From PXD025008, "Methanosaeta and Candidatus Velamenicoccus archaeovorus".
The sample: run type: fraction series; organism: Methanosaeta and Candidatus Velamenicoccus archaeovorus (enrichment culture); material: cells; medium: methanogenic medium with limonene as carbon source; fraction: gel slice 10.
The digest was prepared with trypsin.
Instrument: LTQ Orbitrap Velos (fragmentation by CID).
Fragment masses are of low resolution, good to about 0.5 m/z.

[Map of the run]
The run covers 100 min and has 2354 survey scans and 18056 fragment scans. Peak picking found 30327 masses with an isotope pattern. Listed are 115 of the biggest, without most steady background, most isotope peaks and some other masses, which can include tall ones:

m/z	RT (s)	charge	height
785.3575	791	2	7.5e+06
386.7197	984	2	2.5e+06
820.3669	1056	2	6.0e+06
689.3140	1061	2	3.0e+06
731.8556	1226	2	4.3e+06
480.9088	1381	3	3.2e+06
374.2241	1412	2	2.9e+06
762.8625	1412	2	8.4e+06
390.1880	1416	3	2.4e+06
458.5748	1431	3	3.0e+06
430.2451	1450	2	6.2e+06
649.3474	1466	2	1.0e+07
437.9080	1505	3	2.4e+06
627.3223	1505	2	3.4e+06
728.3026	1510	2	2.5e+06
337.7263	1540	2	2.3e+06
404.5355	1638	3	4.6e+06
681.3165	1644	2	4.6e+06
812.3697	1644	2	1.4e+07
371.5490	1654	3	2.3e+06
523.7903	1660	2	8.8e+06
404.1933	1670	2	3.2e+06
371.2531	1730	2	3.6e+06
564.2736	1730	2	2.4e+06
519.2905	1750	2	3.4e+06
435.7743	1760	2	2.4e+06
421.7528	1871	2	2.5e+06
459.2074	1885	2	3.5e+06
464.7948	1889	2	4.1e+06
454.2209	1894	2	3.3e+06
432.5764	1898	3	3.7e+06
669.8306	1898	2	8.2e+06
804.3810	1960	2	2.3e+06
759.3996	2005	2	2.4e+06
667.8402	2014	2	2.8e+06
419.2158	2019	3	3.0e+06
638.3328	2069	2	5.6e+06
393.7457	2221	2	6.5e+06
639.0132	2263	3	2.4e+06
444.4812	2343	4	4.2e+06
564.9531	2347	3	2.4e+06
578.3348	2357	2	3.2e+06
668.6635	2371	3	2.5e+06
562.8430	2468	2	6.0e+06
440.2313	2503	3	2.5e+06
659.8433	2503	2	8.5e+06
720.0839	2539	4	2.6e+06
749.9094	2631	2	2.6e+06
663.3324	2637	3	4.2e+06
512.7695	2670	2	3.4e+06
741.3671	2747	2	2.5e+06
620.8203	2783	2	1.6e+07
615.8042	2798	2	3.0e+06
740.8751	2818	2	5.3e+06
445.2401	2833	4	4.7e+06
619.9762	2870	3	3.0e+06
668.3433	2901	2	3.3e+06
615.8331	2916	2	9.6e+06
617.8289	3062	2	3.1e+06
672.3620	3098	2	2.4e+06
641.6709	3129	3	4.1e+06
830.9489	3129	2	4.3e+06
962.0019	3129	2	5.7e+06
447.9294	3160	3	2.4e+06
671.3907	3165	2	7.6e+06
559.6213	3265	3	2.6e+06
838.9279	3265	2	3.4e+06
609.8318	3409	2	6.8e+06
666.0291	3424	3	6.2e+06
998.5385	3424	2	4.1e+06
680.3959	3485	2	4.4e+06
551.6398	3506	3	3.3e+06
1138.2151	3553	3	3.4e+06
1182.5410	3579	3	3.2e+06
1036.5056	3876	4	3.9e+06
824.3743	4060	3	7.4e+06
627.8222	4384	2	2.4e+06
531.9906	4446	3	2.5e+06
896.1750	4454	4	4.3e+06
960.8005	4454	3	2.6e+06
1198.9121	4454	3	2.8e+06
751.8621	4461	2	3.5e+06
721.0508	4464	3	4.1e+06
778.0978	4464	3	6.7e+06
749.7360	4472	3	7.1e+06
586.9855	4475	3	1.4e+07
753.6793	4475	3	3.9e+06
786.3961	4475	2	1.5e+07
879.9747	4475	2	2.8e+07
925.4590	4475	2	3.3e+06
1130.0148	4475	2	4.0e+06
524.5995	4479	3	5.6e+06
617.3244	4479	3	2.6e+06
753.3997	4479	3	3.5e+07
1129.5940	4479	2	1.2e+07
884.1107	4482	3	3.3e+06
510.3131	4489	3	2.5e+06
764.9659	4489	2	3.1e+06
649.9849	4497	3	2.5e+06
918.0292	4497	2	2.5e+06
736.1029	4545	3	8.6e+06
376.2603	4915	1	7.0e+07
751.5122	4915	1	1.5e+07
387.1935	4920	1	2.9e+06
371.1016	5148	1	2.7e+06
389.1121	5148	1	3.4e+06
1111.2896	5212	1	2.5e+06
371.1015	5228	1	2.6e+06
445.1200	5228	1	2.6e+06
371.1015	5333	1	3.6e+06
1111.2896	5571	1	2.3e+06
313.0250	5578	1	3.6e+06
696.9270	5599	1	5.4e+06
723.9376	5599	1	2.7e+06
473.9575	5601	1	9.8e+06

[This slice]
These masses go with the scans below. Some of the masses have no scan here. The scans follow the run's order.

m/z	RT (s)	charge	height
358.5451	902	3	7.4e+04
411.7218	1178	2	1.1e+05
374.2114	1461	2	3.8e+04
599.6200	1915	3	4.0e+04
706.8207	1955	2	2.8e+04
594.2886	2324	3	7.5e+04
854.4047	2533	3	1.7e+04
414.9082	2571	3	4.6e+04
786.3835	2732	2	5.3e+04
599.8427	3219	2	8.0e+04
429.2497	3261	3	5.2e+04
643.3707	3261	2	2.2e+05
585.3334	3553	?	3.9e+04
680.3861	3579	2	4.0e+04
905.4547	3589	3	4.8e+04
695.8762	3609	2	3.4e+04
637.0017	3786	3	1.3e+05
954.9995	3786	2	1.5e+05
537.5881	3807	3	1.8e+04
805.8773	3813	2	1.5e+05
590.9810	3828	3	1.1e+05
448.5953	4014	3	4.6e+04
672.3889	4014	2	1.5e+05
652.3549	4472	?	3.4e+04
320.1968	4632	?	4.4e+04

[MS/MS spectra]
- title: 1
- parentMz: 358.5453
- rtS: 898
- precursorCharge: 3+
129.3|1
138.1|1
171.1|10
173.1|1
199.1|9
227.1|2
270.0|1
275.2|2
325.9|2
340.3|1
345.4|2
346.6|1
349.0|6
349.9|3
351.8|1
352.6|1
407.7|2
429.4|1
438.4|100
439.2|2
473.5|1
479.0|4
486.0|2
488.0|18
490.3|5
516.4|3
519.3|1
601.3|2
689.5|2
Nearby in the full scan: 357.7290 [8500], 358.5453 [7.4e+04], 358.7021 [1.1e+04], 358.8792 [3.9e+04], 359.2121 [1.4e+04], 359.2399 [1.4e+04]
Best match: VVSVAVEDKK 99%
Matched peaks: 171.1 = a2; 199.1 = b2; 438.4 = y8^2; 479.0 = y9-H2O^2; 488.0 = y9^2

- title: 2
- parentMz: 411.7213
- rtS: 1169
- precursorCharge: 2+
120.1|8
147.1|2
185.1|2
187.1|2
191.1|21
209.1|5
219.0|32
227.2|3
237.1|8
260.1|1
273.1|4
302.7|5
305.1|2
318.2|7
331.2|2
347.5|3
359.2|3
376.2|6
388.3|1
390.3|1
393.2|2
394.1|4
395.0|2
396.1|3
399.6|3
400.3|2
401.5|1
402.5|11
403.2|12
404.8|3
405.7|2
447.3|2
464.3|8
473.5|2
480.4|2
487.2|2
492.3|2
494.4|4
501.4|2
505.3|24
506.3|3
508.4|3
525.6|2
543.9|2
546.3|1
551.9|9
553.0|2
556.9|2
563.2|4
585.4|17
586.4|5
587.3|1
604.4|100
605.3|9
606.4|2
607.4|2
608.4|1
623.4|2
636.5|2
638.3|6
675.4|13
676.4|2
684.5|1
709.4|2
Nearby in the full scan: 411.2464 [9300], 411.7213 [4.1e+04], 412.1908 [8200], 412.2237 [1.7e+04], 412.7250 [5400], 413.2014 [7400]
Best match: FAVEASAK 99%
Matched peaks: 191.1 = a2; 219.0 = b2; 302.7 = y6^2; 318.2 = b3; 359.2 = y4-NH3; 376.2 = y4; 402.5 = prec-H2O^2; 505.3 = y5; 506.3 = y5 M+1; 604.4 = y6; 605.3 = b6; 606.4 = b6 M+1; 675.4 = y7; 676.4 = b7

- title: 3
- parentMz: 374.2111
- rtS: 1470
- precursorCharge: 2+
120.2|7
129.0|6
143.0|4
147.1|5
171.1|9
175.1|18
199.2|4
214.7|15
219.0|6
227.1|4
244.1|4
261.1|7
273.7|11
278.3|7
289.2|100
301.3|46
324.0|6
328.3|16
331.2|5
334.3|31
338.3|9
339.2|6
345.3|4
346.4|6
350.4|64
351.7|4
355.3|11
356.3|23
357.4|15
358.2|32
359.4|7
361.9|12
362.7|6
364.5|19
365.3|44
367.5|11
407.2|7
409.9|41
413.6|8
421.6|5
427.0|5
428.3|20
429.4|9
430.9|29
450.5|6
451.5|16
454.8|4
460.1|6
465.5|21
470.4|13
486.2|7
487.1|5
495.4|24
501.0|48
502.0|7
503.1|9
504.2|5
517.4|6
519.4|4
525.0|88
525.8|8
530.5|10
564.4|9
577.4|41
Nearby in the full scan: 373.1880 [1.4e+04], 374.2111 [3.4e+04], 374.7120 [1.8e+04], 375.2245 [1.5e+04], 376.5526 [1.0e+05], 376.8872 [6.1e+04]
Best match: none found

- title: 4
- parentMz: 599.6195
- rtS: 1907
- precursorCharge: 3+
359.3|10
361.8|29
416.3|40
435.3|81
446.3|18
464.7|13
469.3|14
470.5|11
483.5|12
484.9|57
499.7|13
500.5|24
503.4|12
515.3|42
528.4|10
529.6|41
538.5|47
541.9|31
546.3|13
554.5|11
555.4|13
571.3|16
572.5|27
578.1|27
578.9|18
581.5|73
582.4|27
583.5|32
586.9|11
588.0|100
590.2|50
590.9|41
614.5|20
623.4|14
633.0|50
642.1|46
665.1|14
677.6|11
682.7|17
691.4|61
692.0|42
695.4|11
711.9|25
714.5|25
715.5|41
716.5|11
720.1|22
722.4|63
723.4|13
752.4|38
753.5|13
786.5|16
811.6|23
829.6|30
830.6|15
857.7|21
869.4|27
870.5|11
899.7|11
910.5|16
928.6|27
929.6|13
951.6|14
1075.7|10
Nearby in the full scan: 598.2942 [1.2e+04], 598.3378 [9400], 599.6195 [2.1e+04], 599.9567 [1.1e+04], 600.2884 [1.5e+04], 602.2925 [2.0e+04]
Best match: DHSEPGVM(+15.99)VNTVVGPDK 99%
Matched peaks: 359.3 = y3; 361.8 = b7^2; 416.3 = y4; 435.3 = b8^2; 469.3 = b4; 484.9 = b9^2; 515.3 = y5; 538.5 = y10^2; 541.9 = b10^2; 583.5 = b11-H2O^2; 588.0 = y11^2; 614.5 = y6; 623.4 = b6; 633.0 = b12-H2O^2; 642.1 = b12^2; 665.1 = y13^2; 691.4 = b13^2; 715.5 = y7; 716.5 = y7 M+1; 720.1 = b14^2; 722.4 = b7; 723.4 = b7 M+1; 829.6 = y8; 830.6 = y8 M+1; 869.4 = b8; 870.5 = b8 M+1; 928.6 = y9; 929.6 = y9 M+1; 1075.7 = y10

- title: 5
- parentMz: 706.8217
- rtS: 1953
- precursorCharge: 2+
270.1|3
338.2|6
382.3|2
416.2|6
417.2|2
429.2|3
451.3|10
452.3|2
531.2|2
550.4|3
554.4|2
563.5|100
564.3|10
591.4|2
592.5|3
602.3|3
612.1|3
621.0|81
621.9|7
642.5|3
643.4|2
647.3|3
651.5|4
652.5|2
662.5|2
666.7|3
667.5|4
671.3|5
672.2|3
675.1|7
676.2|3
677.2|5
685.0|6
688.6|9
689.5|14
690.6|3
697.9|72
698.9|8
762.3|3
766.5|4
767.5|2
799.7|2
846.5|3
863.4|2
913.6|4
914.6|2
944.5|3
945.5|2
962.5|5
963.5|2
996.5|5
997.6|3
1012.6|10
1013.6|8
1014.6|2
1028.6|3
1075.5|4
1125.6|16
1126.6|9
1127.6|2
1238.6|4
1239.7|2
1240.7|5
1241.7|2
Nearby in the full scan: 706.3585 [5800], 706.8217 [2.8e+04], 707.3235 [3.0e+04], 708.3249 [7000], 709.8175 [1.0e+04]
Best match: ATDPDM(+15.99)DTVLYR 99%
Matched peaks: 338.2 = y2; 451.3 = y3; 452.3 = y3 M+1; 550.4 = y4; 563.5 = y9^2; 621.0 = y10^2; 647.3 = b6; 651.5 = y5; 652.5 = y5 M+1; 697.9 = prec-H2O^2; 762.3 = b7; 766.5 = y6; 767.5 = y6 M+1; 863.4 = b8; 913.6 = y7; 914.6 = y7 M+1; 944.5 = b9-H2O; 962.5 = b9; 963.5 = b9 M+1; 1028.6 = y8; 1075.5 = b10; 1125.6 = y9; 1126.6 = y9 M+1; 1238.6 = b11; 1239.7 = b11 M+1; 1240.7 = y10; 1241.7 = y10 M+1

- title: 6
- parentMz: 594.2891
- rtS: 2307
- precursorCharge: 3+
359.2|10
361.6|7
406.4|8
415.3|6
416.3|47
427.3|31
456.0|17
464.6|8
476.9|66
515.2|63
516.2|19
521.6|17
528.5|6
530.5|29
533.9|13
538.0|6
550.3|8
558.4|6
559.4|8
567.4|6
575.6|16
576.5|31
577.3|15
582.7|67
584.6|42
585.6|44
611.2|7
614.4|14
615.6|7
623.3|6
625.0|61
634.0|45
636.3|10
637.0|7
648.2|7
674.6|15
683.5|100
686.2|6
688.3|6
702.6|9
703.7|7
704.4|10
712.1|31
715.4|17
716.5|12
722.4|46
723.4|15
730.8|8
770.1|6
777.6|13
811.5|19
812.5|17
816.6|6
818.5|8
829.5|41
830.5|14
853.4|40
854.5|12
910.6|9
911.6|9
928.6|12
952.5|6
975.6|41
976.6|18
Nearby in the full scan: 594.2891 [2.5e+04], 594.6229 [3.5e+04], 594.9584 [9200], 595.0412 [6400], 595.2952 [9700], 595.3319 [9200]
Relative to scan 4, this peptide measures about 15.99 Da lighter. The peaks in common include that scan's b7, y3, y4, y5, y6, y7, y8 and y9. Shifted by that mass, divided by the ion's charge: that scan's b8 to 853.4, b8^2 to 427.3, b9^2 to 476.9, b10^2 to 533.9, b12^2 to 634.0.
Best match: DHSEPGVMVNTVVGPDK 99%
Matched peaks: 359.2 = y3; 415.3 = y8^2; 416.3 = y4; 427.3 = b8^2; 476.9 = b9^2; 515.2 = y5; 516.2 = y5 M+1; 530.5 = y10^2; 533.9 = b10^2; 584.6 = b11^2; 614.4 = y6; 623.3 = b6; 625.0 = b12-H2O^2; 634.0 = b12^2; 674.6 = b13-H2O^2; 683.5 = b13^2; 704.4 = b7-H2O; 712.1 = b14^2; 715.4 = y7; 722.4 = b7; 723.4 = b7 M+1; 811.5 = y8-H2O; 829.5 = y8; 830.5 = y8 M+1; 853.4 = b8; 854.5 = b8 M+1; 928.6 = y9; 952.5 = b9

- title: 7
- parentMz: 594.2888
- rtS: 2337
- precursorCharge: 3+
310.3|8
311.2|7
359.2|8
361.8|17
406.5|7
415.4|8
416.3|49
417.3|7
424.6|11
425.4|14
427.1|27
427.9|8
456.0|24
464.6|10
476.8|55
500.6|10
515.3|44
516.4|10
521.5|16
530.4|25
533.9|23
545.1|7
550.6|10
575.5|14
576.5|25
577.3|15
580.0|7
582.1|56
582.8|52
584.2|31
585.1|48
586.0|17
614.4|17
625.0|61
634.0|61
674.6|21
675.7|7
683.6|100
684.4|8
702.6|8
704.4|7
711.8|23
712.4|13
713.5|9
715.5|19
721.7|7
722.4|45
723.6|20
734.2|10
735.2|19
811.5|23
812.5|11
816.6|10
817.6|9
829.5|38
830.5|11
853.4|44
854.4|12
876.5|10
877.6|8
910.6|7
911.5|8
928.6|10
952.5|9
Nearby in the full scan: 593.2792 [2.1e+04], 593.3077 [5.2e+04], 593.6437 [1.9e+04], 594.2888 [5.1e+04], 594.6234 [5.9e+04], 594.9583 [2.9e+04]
The same precursor as scan 6 and at about the same time. The peaks in common include scan 6's y4, y5, y6, y7, y8, y8^2, y9 and y10^2.
Best match: DHSEPGVMVNTVVGPDK 99%
Matched peaks: 359.2 = y3; 361.8 = b7^2; 406.5 = y8-H2O^2; 415.4 = y8^2; 416.3 = y4; 417.3 = y4 M+1; 476.8 = b9^2; 515.3 = y5; 516.4 = y5 M+1; 530.4 = y10^2; 533.9 = b10^2; 580.0 = y11^2; 584.2 = b11^2; 614.4 = y6; 625.0 = b12-H2O^2; 634.0 = b12^2; 683.6 = b13^2; 704.4 = b7-H2O; 715.5 = y7; 721.7 = y14^2; 722.4 = b7; 723.6 = b7 M+1; 829.5 = y8; 830.5 = y8 M+1; 853.4 = b8; 854.4 = b8 M+1; 910.6 = y9-H2O; 911.5 = y9-NH3; 928.6 = y9; 952.5 = b9

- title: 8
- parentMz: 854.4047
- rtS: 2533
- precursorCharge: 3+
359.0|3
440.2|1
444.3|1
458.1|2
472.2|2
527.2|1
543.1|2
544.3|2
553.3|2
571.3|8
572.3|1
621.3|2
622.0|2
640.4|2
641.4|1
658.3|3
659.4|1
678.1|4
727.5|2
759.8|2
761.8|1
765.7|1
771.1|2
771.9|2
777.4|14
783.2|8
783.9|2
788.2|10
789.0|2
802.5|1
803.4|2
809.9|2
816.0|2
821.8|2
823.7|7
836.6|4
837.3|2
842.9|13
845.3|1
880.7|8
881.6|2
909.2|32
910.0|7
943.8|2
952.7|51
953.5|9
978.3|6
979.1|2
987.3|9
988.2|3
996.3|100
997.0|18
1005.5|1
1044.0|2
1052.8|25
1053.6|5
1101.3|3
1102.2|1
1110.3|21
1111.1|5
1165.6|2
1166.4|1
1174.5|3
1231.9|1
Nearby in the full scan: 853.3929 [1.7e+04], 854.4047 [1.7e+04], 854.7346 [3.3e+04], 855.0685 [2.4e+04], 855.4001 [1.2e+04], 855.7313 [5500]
Best match: VDQDLSSGNAGYLTGASHEDLQAGR 90%
Matched peaks: 458.1 = b4; 571.3 = b5; 572.3 = b5 M+1; 658.3 = b6; 678.1 = y13^2; 783.2 = y23^3; 788.2 = y7 or y15^2; 823.7 = y16^2; 880.7 = y17^2; 909.2 = y18^2; 952.7 = y19^2; 987.3 = b10; 988.2 = b10 M+1; 996.3 = y20^2; 1052.8 = y21^2; 1110.3 = y22^2

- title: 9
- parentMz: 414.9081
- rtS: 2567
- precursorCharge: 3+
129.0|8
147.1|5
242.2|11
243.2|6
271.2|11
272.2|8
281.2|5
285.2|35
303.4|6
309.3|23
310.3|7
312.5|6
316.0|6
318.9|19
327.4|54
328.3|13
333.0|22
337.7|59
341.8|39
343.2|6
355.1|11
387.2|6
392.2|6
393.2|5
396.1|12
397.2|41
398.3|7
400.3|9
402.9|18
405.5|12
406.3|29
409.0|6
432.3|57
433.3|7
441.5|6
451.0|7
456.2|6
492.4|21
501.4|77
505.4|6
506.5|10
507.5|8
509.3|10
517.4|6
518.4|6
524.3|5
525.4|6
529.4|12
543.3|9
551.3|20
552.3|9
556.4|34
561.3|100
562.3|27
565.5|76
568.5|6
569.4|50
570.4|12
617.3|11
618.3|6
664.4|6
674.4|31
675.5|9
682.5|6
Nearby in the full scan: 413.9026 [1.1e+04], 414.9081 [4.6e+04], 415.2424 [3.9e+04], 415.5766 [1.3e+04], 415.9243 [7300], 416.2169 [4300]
Best match: LKTPEIEVWK 99%
Matched peaks: 147.1 = y1; 242.2 = b2; 285.2 = b5^2; 337.7 = y5^2; 341.8 = b6^2; 343.2 = b3; 397.2 = b7-H2O^2; 406.3 = b7^2; 432.3 = y3; 433.3 = y3 M+1; 451.0 = y7^2; 492.4 = y8-H2O^2; 501.4 = y8^2; 561.3 = y4; 562.3 = y4 M+1; 565.5 = y9^2; 569.4 = b5; 570.4 = b5 M+1; 664.4 = b6-H2O; 674.4 = y5; 675.5 = y5 M+1; 682.5 = b6

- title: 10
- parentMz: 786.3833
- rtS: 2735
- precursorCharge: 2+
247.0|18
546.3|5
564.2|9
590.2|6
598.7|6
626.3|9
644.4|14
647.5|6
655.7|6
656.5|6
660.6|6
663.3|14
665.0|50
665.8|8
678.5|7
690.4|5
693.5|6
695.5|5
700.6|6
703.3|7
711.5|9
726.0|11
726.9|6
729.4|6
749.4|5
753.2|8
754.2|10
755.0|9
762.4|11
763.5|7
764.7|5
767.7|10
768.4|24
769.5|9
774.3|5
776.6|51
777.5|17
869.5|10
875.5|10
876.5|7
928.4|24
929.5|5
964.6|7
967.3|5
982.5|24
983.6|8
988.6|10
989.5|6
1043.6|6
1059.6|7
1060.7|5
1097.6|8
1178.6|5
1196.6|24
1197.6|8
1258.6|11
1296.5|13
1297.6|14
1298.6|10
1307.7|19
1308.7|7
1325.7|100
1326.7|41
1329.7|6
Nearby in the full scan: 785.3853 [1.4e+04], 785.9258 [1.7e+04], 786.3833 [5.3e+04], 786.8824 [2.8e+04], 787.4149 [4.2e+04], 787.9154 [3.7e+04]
Best match: ELASKDPGALDVEPM 99%
Matched peaks: 247.0 = y2; 590.2 = y5; 626.3 = b6-H2O; 644.4 = b6; 665.0 = y13^2; 703.3 = y6; 774.3 = y7; 869.5 = b9; 928.4 = y9; 929.5 = y9 M+1; 964.6 = b10-H2O; 982.5 = b10; 983.6 = b10 M+1; 1043.6 = y10; 1097.6 = b11; 1178.6 = b12-H2O; 1196.6 = b12; 1197.6 = b12 M+1; 1258.6 = y12; 1307.7 = b13-H2O; 1325.7 = b13; 1326.7 = b13 M+1; 1329.7 = y13

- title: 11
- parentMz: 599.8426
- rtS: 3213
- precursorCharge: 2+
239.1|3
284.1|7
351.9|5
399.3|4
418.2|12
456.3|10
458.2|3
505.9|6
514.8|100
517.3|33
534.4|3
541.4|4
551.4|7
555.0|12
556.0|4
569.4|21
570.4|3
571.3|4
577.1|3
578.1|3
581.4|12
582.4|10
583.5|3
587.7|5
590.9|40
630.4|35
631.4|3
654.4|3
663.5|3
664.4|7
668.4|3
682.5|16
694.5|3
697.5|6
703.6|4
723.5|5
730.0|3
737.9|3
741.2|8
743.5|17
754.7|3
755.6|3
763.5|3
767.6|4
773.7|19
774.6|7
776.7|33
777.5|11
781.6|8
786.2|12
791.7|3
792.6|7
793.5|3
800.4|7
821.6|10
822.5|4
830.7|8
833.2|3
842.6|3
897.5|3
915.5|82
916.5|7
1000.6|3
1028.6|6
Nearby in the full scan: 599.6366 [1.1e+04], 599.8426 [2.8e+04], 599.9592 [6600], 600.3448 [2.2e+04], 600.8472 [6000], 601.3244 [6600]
Best match: GLIN(+0.98)GLIVNER 99%
Matched peaks: 399.3 = b4; 418.2 = y3; 456.3 = b5; 458.2 = y8^2; 514.8 = y9^2; 517.3 = y4; 541.4 = a6; 551.4 = b6-H2O; 569.4 = b6; 570.4 = b6 M+1; 571.3 = y10^2; 590.9 = prec-H2O^2; 630.4 = y5; 631.4 = y5 M+1; 654.4 = a7; 664.4 = b7-H2O; 682.5 = b7; 743.5 = y6; 763.5 = b8-H2O; 781.6 = b8; 800.4 = y7; 897.5 = y8-H2O; 915.5 = y8; 916.5 = y8 M+1; 1028.6 = y9

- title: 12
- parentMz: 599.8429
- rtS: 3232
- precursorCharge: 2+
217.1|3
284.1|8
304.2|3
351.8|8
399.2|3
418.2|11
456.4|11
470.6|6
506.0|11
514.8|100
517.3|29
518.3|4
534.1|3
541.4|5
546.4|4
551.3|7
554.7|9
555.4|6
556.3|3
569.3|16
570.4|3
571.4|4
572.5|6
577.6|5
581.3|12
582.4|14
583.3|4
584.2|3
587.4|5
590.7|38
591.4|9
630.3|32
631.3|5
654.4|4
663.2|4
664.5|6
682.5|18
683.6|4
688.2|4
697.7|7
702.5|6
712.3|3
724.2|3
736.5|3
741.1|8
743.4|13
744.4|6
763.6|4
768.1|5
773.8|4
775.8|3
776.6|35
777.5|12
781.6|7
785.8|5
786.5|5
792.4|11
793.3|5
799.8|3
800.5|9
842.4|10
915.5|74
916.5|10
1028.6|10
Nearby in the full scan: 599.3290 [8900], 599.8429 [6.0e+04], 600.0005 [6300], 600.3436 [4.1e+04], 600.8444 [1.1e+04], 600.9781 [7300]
The same precursor as scan 11 and at about the same time. Shared peaks include that scan's y4, y5, y6, y7, y8, y9, y9^2 and y10^2.
Best match: GLIN(+0.98)GLIVNER 99%
Matched peaks: 284.1 = b3; 304.2 = y2; 399.2 = b4; 418.2 = y3; 506.0 = y9-H2O^2; 514.8 = y9^2; 517.3 = y4; 518.3 = y4 M+1; 541.4 = a6; 551.3 = b6-H2O; 569.3 = b6; 570.4 = b6 M+1; 571.4 = y10^2; 590.7 = prec-H2O^2; 630.3 = y5; 631.3 = y5 M+1; 654.4 = a7; 664.5 = b7-H2O; 682.5 = b7; 683.6 = b7 M+1; 743.4 = y6; 744.4 = y6 M+1; 781.6 = b8; 800.5 = y7; 915.5 = y8; 916.5 = y8 M+1; 1028.6 = y9

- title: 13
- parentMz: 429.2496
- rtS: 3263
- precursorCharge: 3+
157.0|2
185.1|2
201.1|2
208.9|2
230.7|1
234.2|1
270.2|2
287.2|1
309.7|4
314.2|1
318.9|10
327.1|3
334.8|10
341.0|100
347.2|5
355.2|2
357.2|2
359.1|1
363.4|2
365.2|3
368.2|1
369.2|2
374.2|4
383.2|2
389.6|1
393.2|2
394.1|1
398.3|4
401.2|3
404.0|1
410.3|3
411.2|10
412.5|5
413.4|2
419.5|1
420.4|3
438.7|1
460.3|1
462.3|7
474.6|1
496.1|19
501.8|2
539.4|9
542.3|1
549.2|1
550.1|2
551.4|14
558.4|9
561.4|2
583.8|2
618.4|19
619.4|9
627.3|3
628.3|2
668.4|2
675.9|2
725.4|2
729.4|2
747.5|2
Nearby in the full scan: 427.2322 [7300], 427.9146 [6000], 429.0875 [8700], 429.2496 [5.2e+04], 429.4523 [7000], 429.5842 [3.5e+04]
Best match: ALVAALEGVDISK 99%
Matched peaks: 185.1 = b2; 309.7 = y6^2; 334.8 = b7^2; 347.2 = y3; 355.2 = b4; 374.2 = y7^2; 398.3 = a5; 462.3 = y4; 539.4 = b6; 551.4 = y11^2; 618.4 = y6; 619.4 = y6 M+1; 668.4 = b7; 729.4 = y7-H2O; 747.5 = y7

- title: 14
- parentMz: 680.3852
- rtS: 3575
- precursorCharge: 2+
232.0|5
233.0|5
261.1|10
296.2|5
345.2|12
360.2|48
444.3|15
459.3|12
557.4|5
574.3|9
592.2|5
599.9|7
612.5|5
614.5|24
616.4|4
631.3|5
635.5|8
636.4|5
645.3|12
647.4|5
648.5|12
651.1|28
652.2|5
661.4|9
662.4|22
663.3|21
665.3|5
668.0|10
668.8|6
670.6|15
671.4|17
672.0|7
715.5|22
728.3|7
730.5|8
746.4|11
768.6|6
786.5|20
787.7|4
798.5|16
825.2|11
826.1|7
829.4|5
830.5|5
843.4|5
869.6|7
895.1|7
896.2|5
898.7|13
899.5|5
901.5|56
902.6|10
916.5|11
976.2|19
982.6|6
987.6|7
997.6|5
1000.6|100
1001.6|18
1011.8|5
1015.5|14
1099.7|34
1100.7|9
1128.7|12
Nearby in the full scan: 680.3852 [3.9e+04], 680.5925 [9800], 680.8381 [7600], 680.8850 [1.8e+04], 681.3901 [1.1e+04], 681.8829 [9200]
Best match: M(+15.99)LVVDATGLVLGR 99%
Matched peaks: 232.0 = y2; 261.1 = b2; 345.2 = y3; 360.2 = b3; 444.3 = y4; 459.3 = b4; 557.4 = y5; 574.3 = b5; 614.5 = y6; 645.3 = b6; 671.4 = prec-H2O^2; 715.5 = y7; 746.4 = b7; 768.6 = y8-H2O; 786.5 = y8; 787.7 = y8 M+1; 901.5 = y9; 902.6 = y9 M+1; 916.5 = b9; 982.6 = y10-H2O; 987.6 = a10; 997.6 = b10-H2O; 1000.6 = y10; 1001.6 = y10 M+1; 1015.5 = b10; 1099.7 = y11; 1100.7 = y11 M+1; 1128.7 = b11

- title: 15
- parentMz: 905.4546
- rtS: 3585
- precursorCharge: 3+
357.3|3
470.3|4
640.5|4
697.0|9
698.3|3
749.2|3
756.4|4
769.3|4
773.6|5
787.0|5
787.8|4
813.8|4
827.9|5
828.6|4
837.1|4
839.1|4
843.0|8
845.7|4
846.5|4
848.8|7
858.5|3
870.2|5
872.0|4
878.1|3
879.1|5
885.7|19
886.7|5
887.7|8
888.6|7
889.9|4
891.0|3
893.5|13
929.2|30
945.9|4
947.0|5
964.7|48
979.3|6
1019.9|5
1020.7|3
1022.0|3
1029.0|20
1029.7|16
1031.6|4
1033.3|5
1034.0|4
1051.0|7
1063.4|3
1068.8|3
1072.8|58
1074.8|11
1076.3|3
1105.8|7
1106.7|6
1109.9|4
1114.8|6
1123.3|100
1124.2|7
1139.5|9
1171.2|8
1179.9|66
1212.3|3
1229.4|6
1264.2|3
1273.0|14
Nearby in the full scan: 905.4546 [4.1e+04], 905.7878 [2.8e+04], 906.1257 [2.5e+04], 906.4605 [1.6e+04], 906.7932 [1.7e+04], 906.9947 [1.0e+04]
Best match: VASVITSEASDFDIGIEGHTDNVPIK 99%
Matched peaks: 470.3 = b5; 697.0 = y13^2; 827.9 = y15^2; 858.5 = b9; 885.7 = y16^2; 887.7 = b18-H2O^2; 929.2 = y17^2; 964.7 = y18^2; 1029.0 = y19^2; 1072.8 = y20^2 or b21^2; 1123.3 = y21^2; 1179.9 = y22^2 or b23^2; 1273.0 = y24^2

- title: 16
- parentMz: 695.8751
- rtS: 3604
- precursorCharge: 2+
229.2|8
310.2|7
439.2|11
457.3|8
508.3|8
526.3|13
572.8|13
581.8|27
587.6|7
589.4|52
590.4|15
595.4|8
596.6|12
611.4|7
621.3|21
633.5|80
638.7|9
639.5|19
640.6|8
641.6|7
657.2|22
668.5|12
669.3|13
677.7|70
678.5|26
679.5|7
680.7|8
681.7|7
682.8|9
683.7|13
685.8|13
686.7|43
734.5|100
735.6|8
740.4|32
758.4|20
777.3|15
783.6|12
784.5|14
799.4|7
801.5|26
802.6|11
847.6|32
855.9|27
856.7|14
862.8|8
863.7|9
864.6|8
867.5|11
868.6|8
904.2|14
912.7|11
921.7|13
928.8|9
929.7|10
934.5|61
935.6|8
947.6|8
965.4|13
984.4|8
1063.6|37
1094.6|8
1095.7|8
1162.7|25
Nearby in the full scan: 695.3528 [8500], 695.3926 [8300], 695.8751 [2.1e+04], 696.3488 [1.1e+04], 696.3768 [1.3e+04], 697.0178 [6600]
Best match: EVVESLTPFLEK 99%
Matched peaks: 229.2 = b2; 310.2 = b3-H2O; 439.2 = b4-H2O; 457.3 = b4; 526.3 = b5-H2O; 633.5 = y5; 639.5 = b6-H2O; 640.6 = b6-H2O M+1; 686.7 = prec-H2O^2; 734.5 = y6; 735.6 = y6 M+1; 740.4 = b7-H2O; 758.4 = b7; 847.6 = y7; 934.5 = y8; 935.6 = y8 M+1; 984.4 = b9-H2O; 1063.6 = y9; 1162.7 = y10

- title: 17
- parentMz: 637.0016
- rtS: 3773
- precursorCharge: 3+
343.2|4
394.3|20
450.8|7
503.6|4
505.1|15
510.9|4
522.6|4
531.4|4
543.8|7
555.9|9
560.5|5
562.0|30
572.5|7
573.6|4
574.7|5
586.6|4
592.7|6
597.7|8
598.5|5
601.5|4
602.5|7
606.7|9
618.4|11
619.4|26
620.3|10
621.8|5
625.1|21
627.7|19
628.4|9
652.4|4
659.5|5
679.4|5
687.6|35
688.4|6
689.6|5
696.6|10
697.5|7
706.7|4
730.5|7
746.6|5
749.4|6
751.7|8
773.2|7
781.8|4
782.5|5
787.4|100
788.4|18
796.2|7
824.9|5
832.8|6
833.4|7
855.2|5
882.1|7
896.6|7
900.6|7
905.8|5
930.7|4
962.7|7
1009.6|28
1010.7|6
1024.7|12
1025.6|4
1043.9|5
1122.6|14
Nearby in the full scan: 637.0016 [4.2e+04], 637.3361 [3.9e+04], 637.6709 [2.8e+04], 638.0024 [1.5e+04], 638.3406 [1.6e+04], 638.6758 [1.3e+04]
Best match: AGVDPNATLGLLPDAEIDK 90%
Matched peaks: 343.2 = b4; 394.3 = y7^2; 505.1 = b11^2; 562.0 = b12^2; 787.4 = y7; 788.4 = y7 M+1; 896.6 = b10; 900.6 = y8; 1009.6 = b11; 1010.7 = b11 M+1; 1122.6 = b12

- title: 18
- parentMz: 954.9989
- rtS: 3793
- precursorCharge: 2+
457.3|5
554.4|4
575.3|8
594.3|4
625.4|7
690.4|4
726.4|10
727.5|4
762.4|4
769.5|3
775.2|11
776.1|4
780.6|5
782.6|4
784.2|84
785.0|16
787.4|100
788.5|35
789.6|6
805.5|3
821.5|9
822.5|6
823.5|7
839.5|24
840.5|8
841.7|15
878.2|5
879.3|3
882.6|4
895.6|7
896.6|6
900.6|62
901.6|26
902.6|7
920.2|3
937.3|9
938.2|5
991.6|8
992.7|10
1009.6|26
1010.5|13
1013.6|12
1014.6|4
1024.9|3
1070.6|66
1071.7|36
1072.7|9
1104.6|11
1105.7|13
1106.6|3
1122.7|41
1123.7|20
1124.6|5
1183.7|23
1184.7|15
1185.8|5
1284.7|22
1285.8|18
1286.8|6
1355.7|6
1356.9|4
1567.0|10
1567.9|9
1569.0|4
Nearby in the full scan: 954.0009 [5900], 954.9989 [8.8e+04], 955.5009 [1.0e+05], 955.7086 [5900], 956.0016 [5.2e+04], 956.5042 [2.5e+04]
The same neutral mass as scan 17, in a different charge state and at about the same time. Shared peaks include that scan's b11, b12, y7 and y8.
Best match: AGVDPNATLGLLPDAEIDK 99%
Matched peaks: 554.4 = b6; 575.3 = y5; 625.4 = b7; 690.4 = y6; 726.4 = b8; 727.5 = b8 M+1; 769.5 = y7-H2O; 784.2 = y15^2; 787.4 = y7; 788.5 = y7 M+1; 821.5 = b9-H2O; 839.5 = b9; 840.5 = b9 M+1; 841.7 = y16^2; 900.6 = y8; 901.6 = y8 M+1; 991.6 = b11-H2O; 1009.6 = b11; 1010.5 = b11 M+1; 1013.6 = y9; 1014.6 = y9 M+1; 1070.6 = y10; 1071.7 = y10 M+1; 1104.6 = b12-H2O; 1105.7 = b12-NH3; 1106.6 = b12-NH3 M+1; 1122.7 = b12; 1123.7 = b12 M+1; 1183.7 = y11; 1184.7 = y11 M+1; 1284.7 = y12; 1285.8 = y12 M+1; 1355.7 = y13; 1356.9 = y13 M+1; 1567.0 = y15; 1567.9 = y15 M+1

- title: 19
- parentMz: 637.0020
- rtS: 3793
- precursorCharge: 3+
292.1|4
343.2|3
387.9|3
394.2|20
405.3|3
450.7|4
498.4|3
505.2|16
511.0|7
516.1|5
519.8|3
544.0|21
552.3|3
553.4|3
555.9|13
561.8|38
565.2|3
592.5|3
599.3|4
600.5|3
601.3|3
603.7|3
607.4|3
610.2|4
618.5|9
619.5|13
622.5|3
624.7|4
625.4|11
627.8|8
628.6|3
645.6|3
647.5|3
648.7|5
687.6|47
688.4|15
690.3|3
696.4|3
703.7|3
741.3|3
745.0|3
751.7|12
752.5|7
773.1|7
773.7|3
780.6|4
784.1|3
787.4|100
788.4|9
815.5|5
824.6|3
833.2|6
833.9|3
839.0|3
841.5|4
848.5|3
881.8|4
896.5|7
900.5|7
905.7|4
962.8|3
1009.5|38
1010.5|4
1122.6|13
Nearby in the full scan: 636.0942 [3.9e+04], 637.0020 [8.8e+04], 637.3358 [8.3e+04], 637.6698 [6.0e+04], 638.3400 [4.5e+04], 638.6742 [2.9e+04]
Same neutral mass as scan 18, in a different charge state and at about the same time. Recurring here: that scan's b7, b11, b12, y6, y7, y8, y15^2 and y16^2.
Best match: AGVDPNATLGLLPDAEIDK 98%
Matched peaks: 343.2 = b4; 394.2 = y7^2; 505.2 = b11^2; 561.8 = b12^2; 592.5 = y11^2; 625.4 = b7; 690.3 = y6; 784.1 = y15^2; 787.4 = y7; 788.4 = y7 M+1; 841.5 = y16^2; 896.5 = b10; 900.5 = y8; 1009.5 = b11; 1010.5 = b11 M+1; 1122.6 = b12

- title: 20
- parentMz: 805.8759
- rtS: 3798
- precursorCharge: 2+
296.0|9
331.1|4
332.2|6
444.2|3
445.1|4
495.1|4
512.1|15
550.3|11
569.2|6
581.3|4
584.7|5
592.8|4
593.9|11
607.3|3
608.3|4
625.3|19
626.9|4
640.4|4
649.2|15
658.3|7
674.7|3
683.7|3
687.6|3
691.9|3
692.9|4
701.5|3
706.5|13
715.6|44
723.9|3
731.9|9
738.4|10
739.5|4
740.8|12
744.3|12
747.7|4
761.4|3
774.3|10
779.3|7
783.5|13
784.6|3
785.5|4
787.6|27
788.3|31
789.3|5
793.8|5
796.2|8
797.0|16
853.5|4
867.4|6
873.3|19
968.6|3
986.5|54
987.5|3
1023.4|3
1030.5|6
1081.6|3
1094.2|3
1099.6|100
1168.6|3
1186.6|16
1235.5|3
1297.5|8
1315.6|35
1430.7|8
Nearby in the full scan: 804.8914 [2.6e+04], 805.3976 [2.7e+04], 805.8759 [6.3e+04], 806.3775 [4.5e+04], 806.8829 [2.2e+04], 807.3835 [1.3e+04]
Best match: HPQAFYEILSENY 99%
Matched peaks: 296.0 = y2; 512.1 = y4; 550.3 = b9^2; 581.3 = b5; 593.9 = b10^2; 607.3 = y5-H2O; 608.3 = y5-NH3; 625.3 = y5; 706.5 = b12-H2O^2; 715.6 = b12^2; 738.4 = y6; 739.5 = y6 M+1; 744.3 = b6; 797.0 = prec-H2O^2; 867.4 = y7; 873.3 = b7; 986.5 = b8; 987.5 = b8 M+1; 1030.5 = y8; 1081.6 = b9-H2O; 1099.6 = b9; 1168.6 = b10-H2O; 1186.6 = b10; 1297.5 = b11-H2O; 1315.6 = b11

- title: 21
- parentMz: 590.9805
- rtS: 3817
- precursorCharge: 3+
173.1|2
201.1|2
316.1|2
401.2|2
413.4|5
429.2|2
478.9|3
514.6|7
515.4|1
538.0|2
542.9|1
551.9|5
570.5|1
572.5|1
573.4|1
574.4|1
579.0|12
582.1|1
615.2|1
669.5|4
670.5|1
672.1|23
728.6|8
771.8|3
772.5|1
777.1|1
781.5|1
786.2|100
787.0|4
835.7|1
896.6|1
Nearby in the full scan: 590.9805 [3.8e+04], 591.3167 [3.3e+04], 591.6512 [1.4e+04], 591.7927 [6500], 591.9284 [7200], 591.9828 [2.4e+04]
Best match: TVDLWEAMRPNLVAR 99%
Matched peaks: 201.1 = b2; 316.1 = b3; 413.4 = y7^2; 478.9 = y8^2; 514.6 = y9^2; 551.9 = b9^2; 579.0 = y10^2; 669.5 = y6; 670.5 = y6 M+1; 672.1 = y11^2; 728.6 = y12^2; 786.2 = y13^2

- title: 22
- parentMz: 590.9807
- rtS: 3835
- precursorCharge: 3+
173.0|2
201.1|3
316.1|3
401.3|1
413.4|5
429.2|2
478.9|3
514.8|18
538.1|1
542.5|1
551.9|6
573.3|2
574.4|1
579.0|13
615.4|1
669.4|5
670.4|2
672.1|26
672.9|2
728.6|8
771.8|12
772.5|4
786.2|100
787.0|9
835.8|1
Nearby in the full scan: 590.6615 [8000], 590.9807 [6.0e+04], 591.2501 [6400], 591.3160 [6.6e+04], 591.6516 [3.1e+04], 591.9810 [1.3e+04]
The same precursor as scan 21 and at about the same time. Recurring here: that scan's b9^2, y6, y7^2, y8^2, y10^2, y11^2, y12^2 and y13^2.
Best match: TVDLWEAMRPNLVAR 99%
Matched peaks: 201.1 = b2; 316.1 = b3; 413.4 = y7^2; 429.2 = b4; 478.9 = y8^2; 551.9 = b9^2; 579.0 = y10^2; 615.4 = b5; 669.4 = y6; 670.4 = y6 M+1; 672.1 = y11^2; 728.6 = y12^2; 786.2 = y13^2

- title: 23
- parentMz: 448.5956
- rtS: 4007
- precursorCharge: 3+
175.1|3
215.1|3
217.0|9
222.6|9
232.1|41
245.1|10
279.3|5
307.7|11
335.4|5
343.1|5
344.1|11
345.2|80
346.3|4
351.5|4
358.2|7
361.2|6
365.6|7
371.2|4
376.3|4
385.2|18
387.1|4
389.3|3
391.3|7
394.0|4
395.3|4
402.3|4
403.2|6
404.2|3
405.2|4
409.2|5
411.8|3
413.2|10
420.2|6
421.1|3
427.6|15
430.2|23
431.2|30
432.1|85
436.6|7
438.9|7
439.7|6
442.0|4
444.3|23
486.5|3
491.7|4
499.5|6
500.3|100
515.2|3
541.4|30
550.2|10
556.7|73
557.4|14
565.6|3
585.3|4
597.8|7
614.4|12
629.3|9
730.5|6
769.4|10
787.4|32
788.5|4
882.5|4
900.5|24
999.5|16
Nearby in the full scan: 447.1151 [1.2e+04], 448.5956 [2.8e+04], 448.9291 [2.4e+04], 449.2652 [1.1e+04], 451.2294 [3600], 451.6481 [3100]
Relative to scan 14, this peptide measures about 15.99 Da lighter. The peaks in common include scan 14's y2, y3, y4, y5 and y6. Shifted by that mass: that scan's b2 to 245.1, b3 to 344.1, b6 to 629.3, b7 to 730.5, b9 to 900.5.
Best match: MLVVDATGLVLGR 99%
Matched peaks: 175.1 = y1; 217.0 = a2; 222.6 = y4^2 or b4^2; 232.1 = y2; 245.1 = b2; 307.7 = y6^2; 344.1 = b3; 345.2 = y3; 358.2 = y7^2; 444.3 = y4; 500.3 = b10^2; 541.4 = y11-H2O^2; 550.2 = y11^2; 556.7 = b11^2; 557.4 = y5; 585.3 = b12^2; 614.4 = y6; 629.3 = b6; 730.5 = b7; 769.4 = b8-H2O or y8-NH3; 787.4 = b8; 788.5 = b8 M+1; 900.5 = b9; 999.5 = b10

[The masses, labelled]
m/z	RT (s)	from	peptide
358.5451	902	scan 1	VVSVAVEDKK
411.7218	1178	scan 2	FAVEASAK
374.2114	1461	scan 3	not assigned
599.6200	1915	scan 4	DHSEPGVM(+15.99)VNTVVGPDK
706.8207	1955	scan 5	ATDPDM(+15.99)DTVLYR
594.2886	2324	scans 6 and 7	DHSEPGVMVNTVVGPDK
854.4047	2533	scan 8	VDQDLSSGNAGYLTGASHEDLQAGR
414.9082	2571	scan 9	LKTPEIEVWK
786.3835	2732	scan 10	ELASKDPGALDVEPM
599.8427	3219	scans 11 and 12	GLIN(+0.98)GLIVNER
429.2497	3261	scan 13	ALVAALEGVDISK
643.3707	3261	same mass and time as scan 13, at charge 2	ALVAALEGVDISK
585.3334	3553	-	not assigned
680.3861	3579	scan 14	M(+15.99)LVVDATGLVLGR
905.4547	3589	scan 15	VASVITSEASDFDIGIEGHTDNVPIK
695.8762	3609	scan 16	EVVESLTPFLEK
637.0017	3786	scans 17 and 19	AGVDPNATLGLLPDAEIDK
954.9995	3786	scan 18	AGVDPNATLGLLPDAEIDK
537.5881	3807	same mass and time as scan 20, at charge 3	HPQAFYEILSENY
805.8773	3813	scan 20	HPQAFYEILSENY
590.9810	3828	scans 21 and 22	TVDLWEAMRPNLVAR
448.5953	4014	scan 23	MLVVDATGLVLGR
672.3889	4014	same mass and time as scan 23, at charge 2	MLVVDATGLVLGR
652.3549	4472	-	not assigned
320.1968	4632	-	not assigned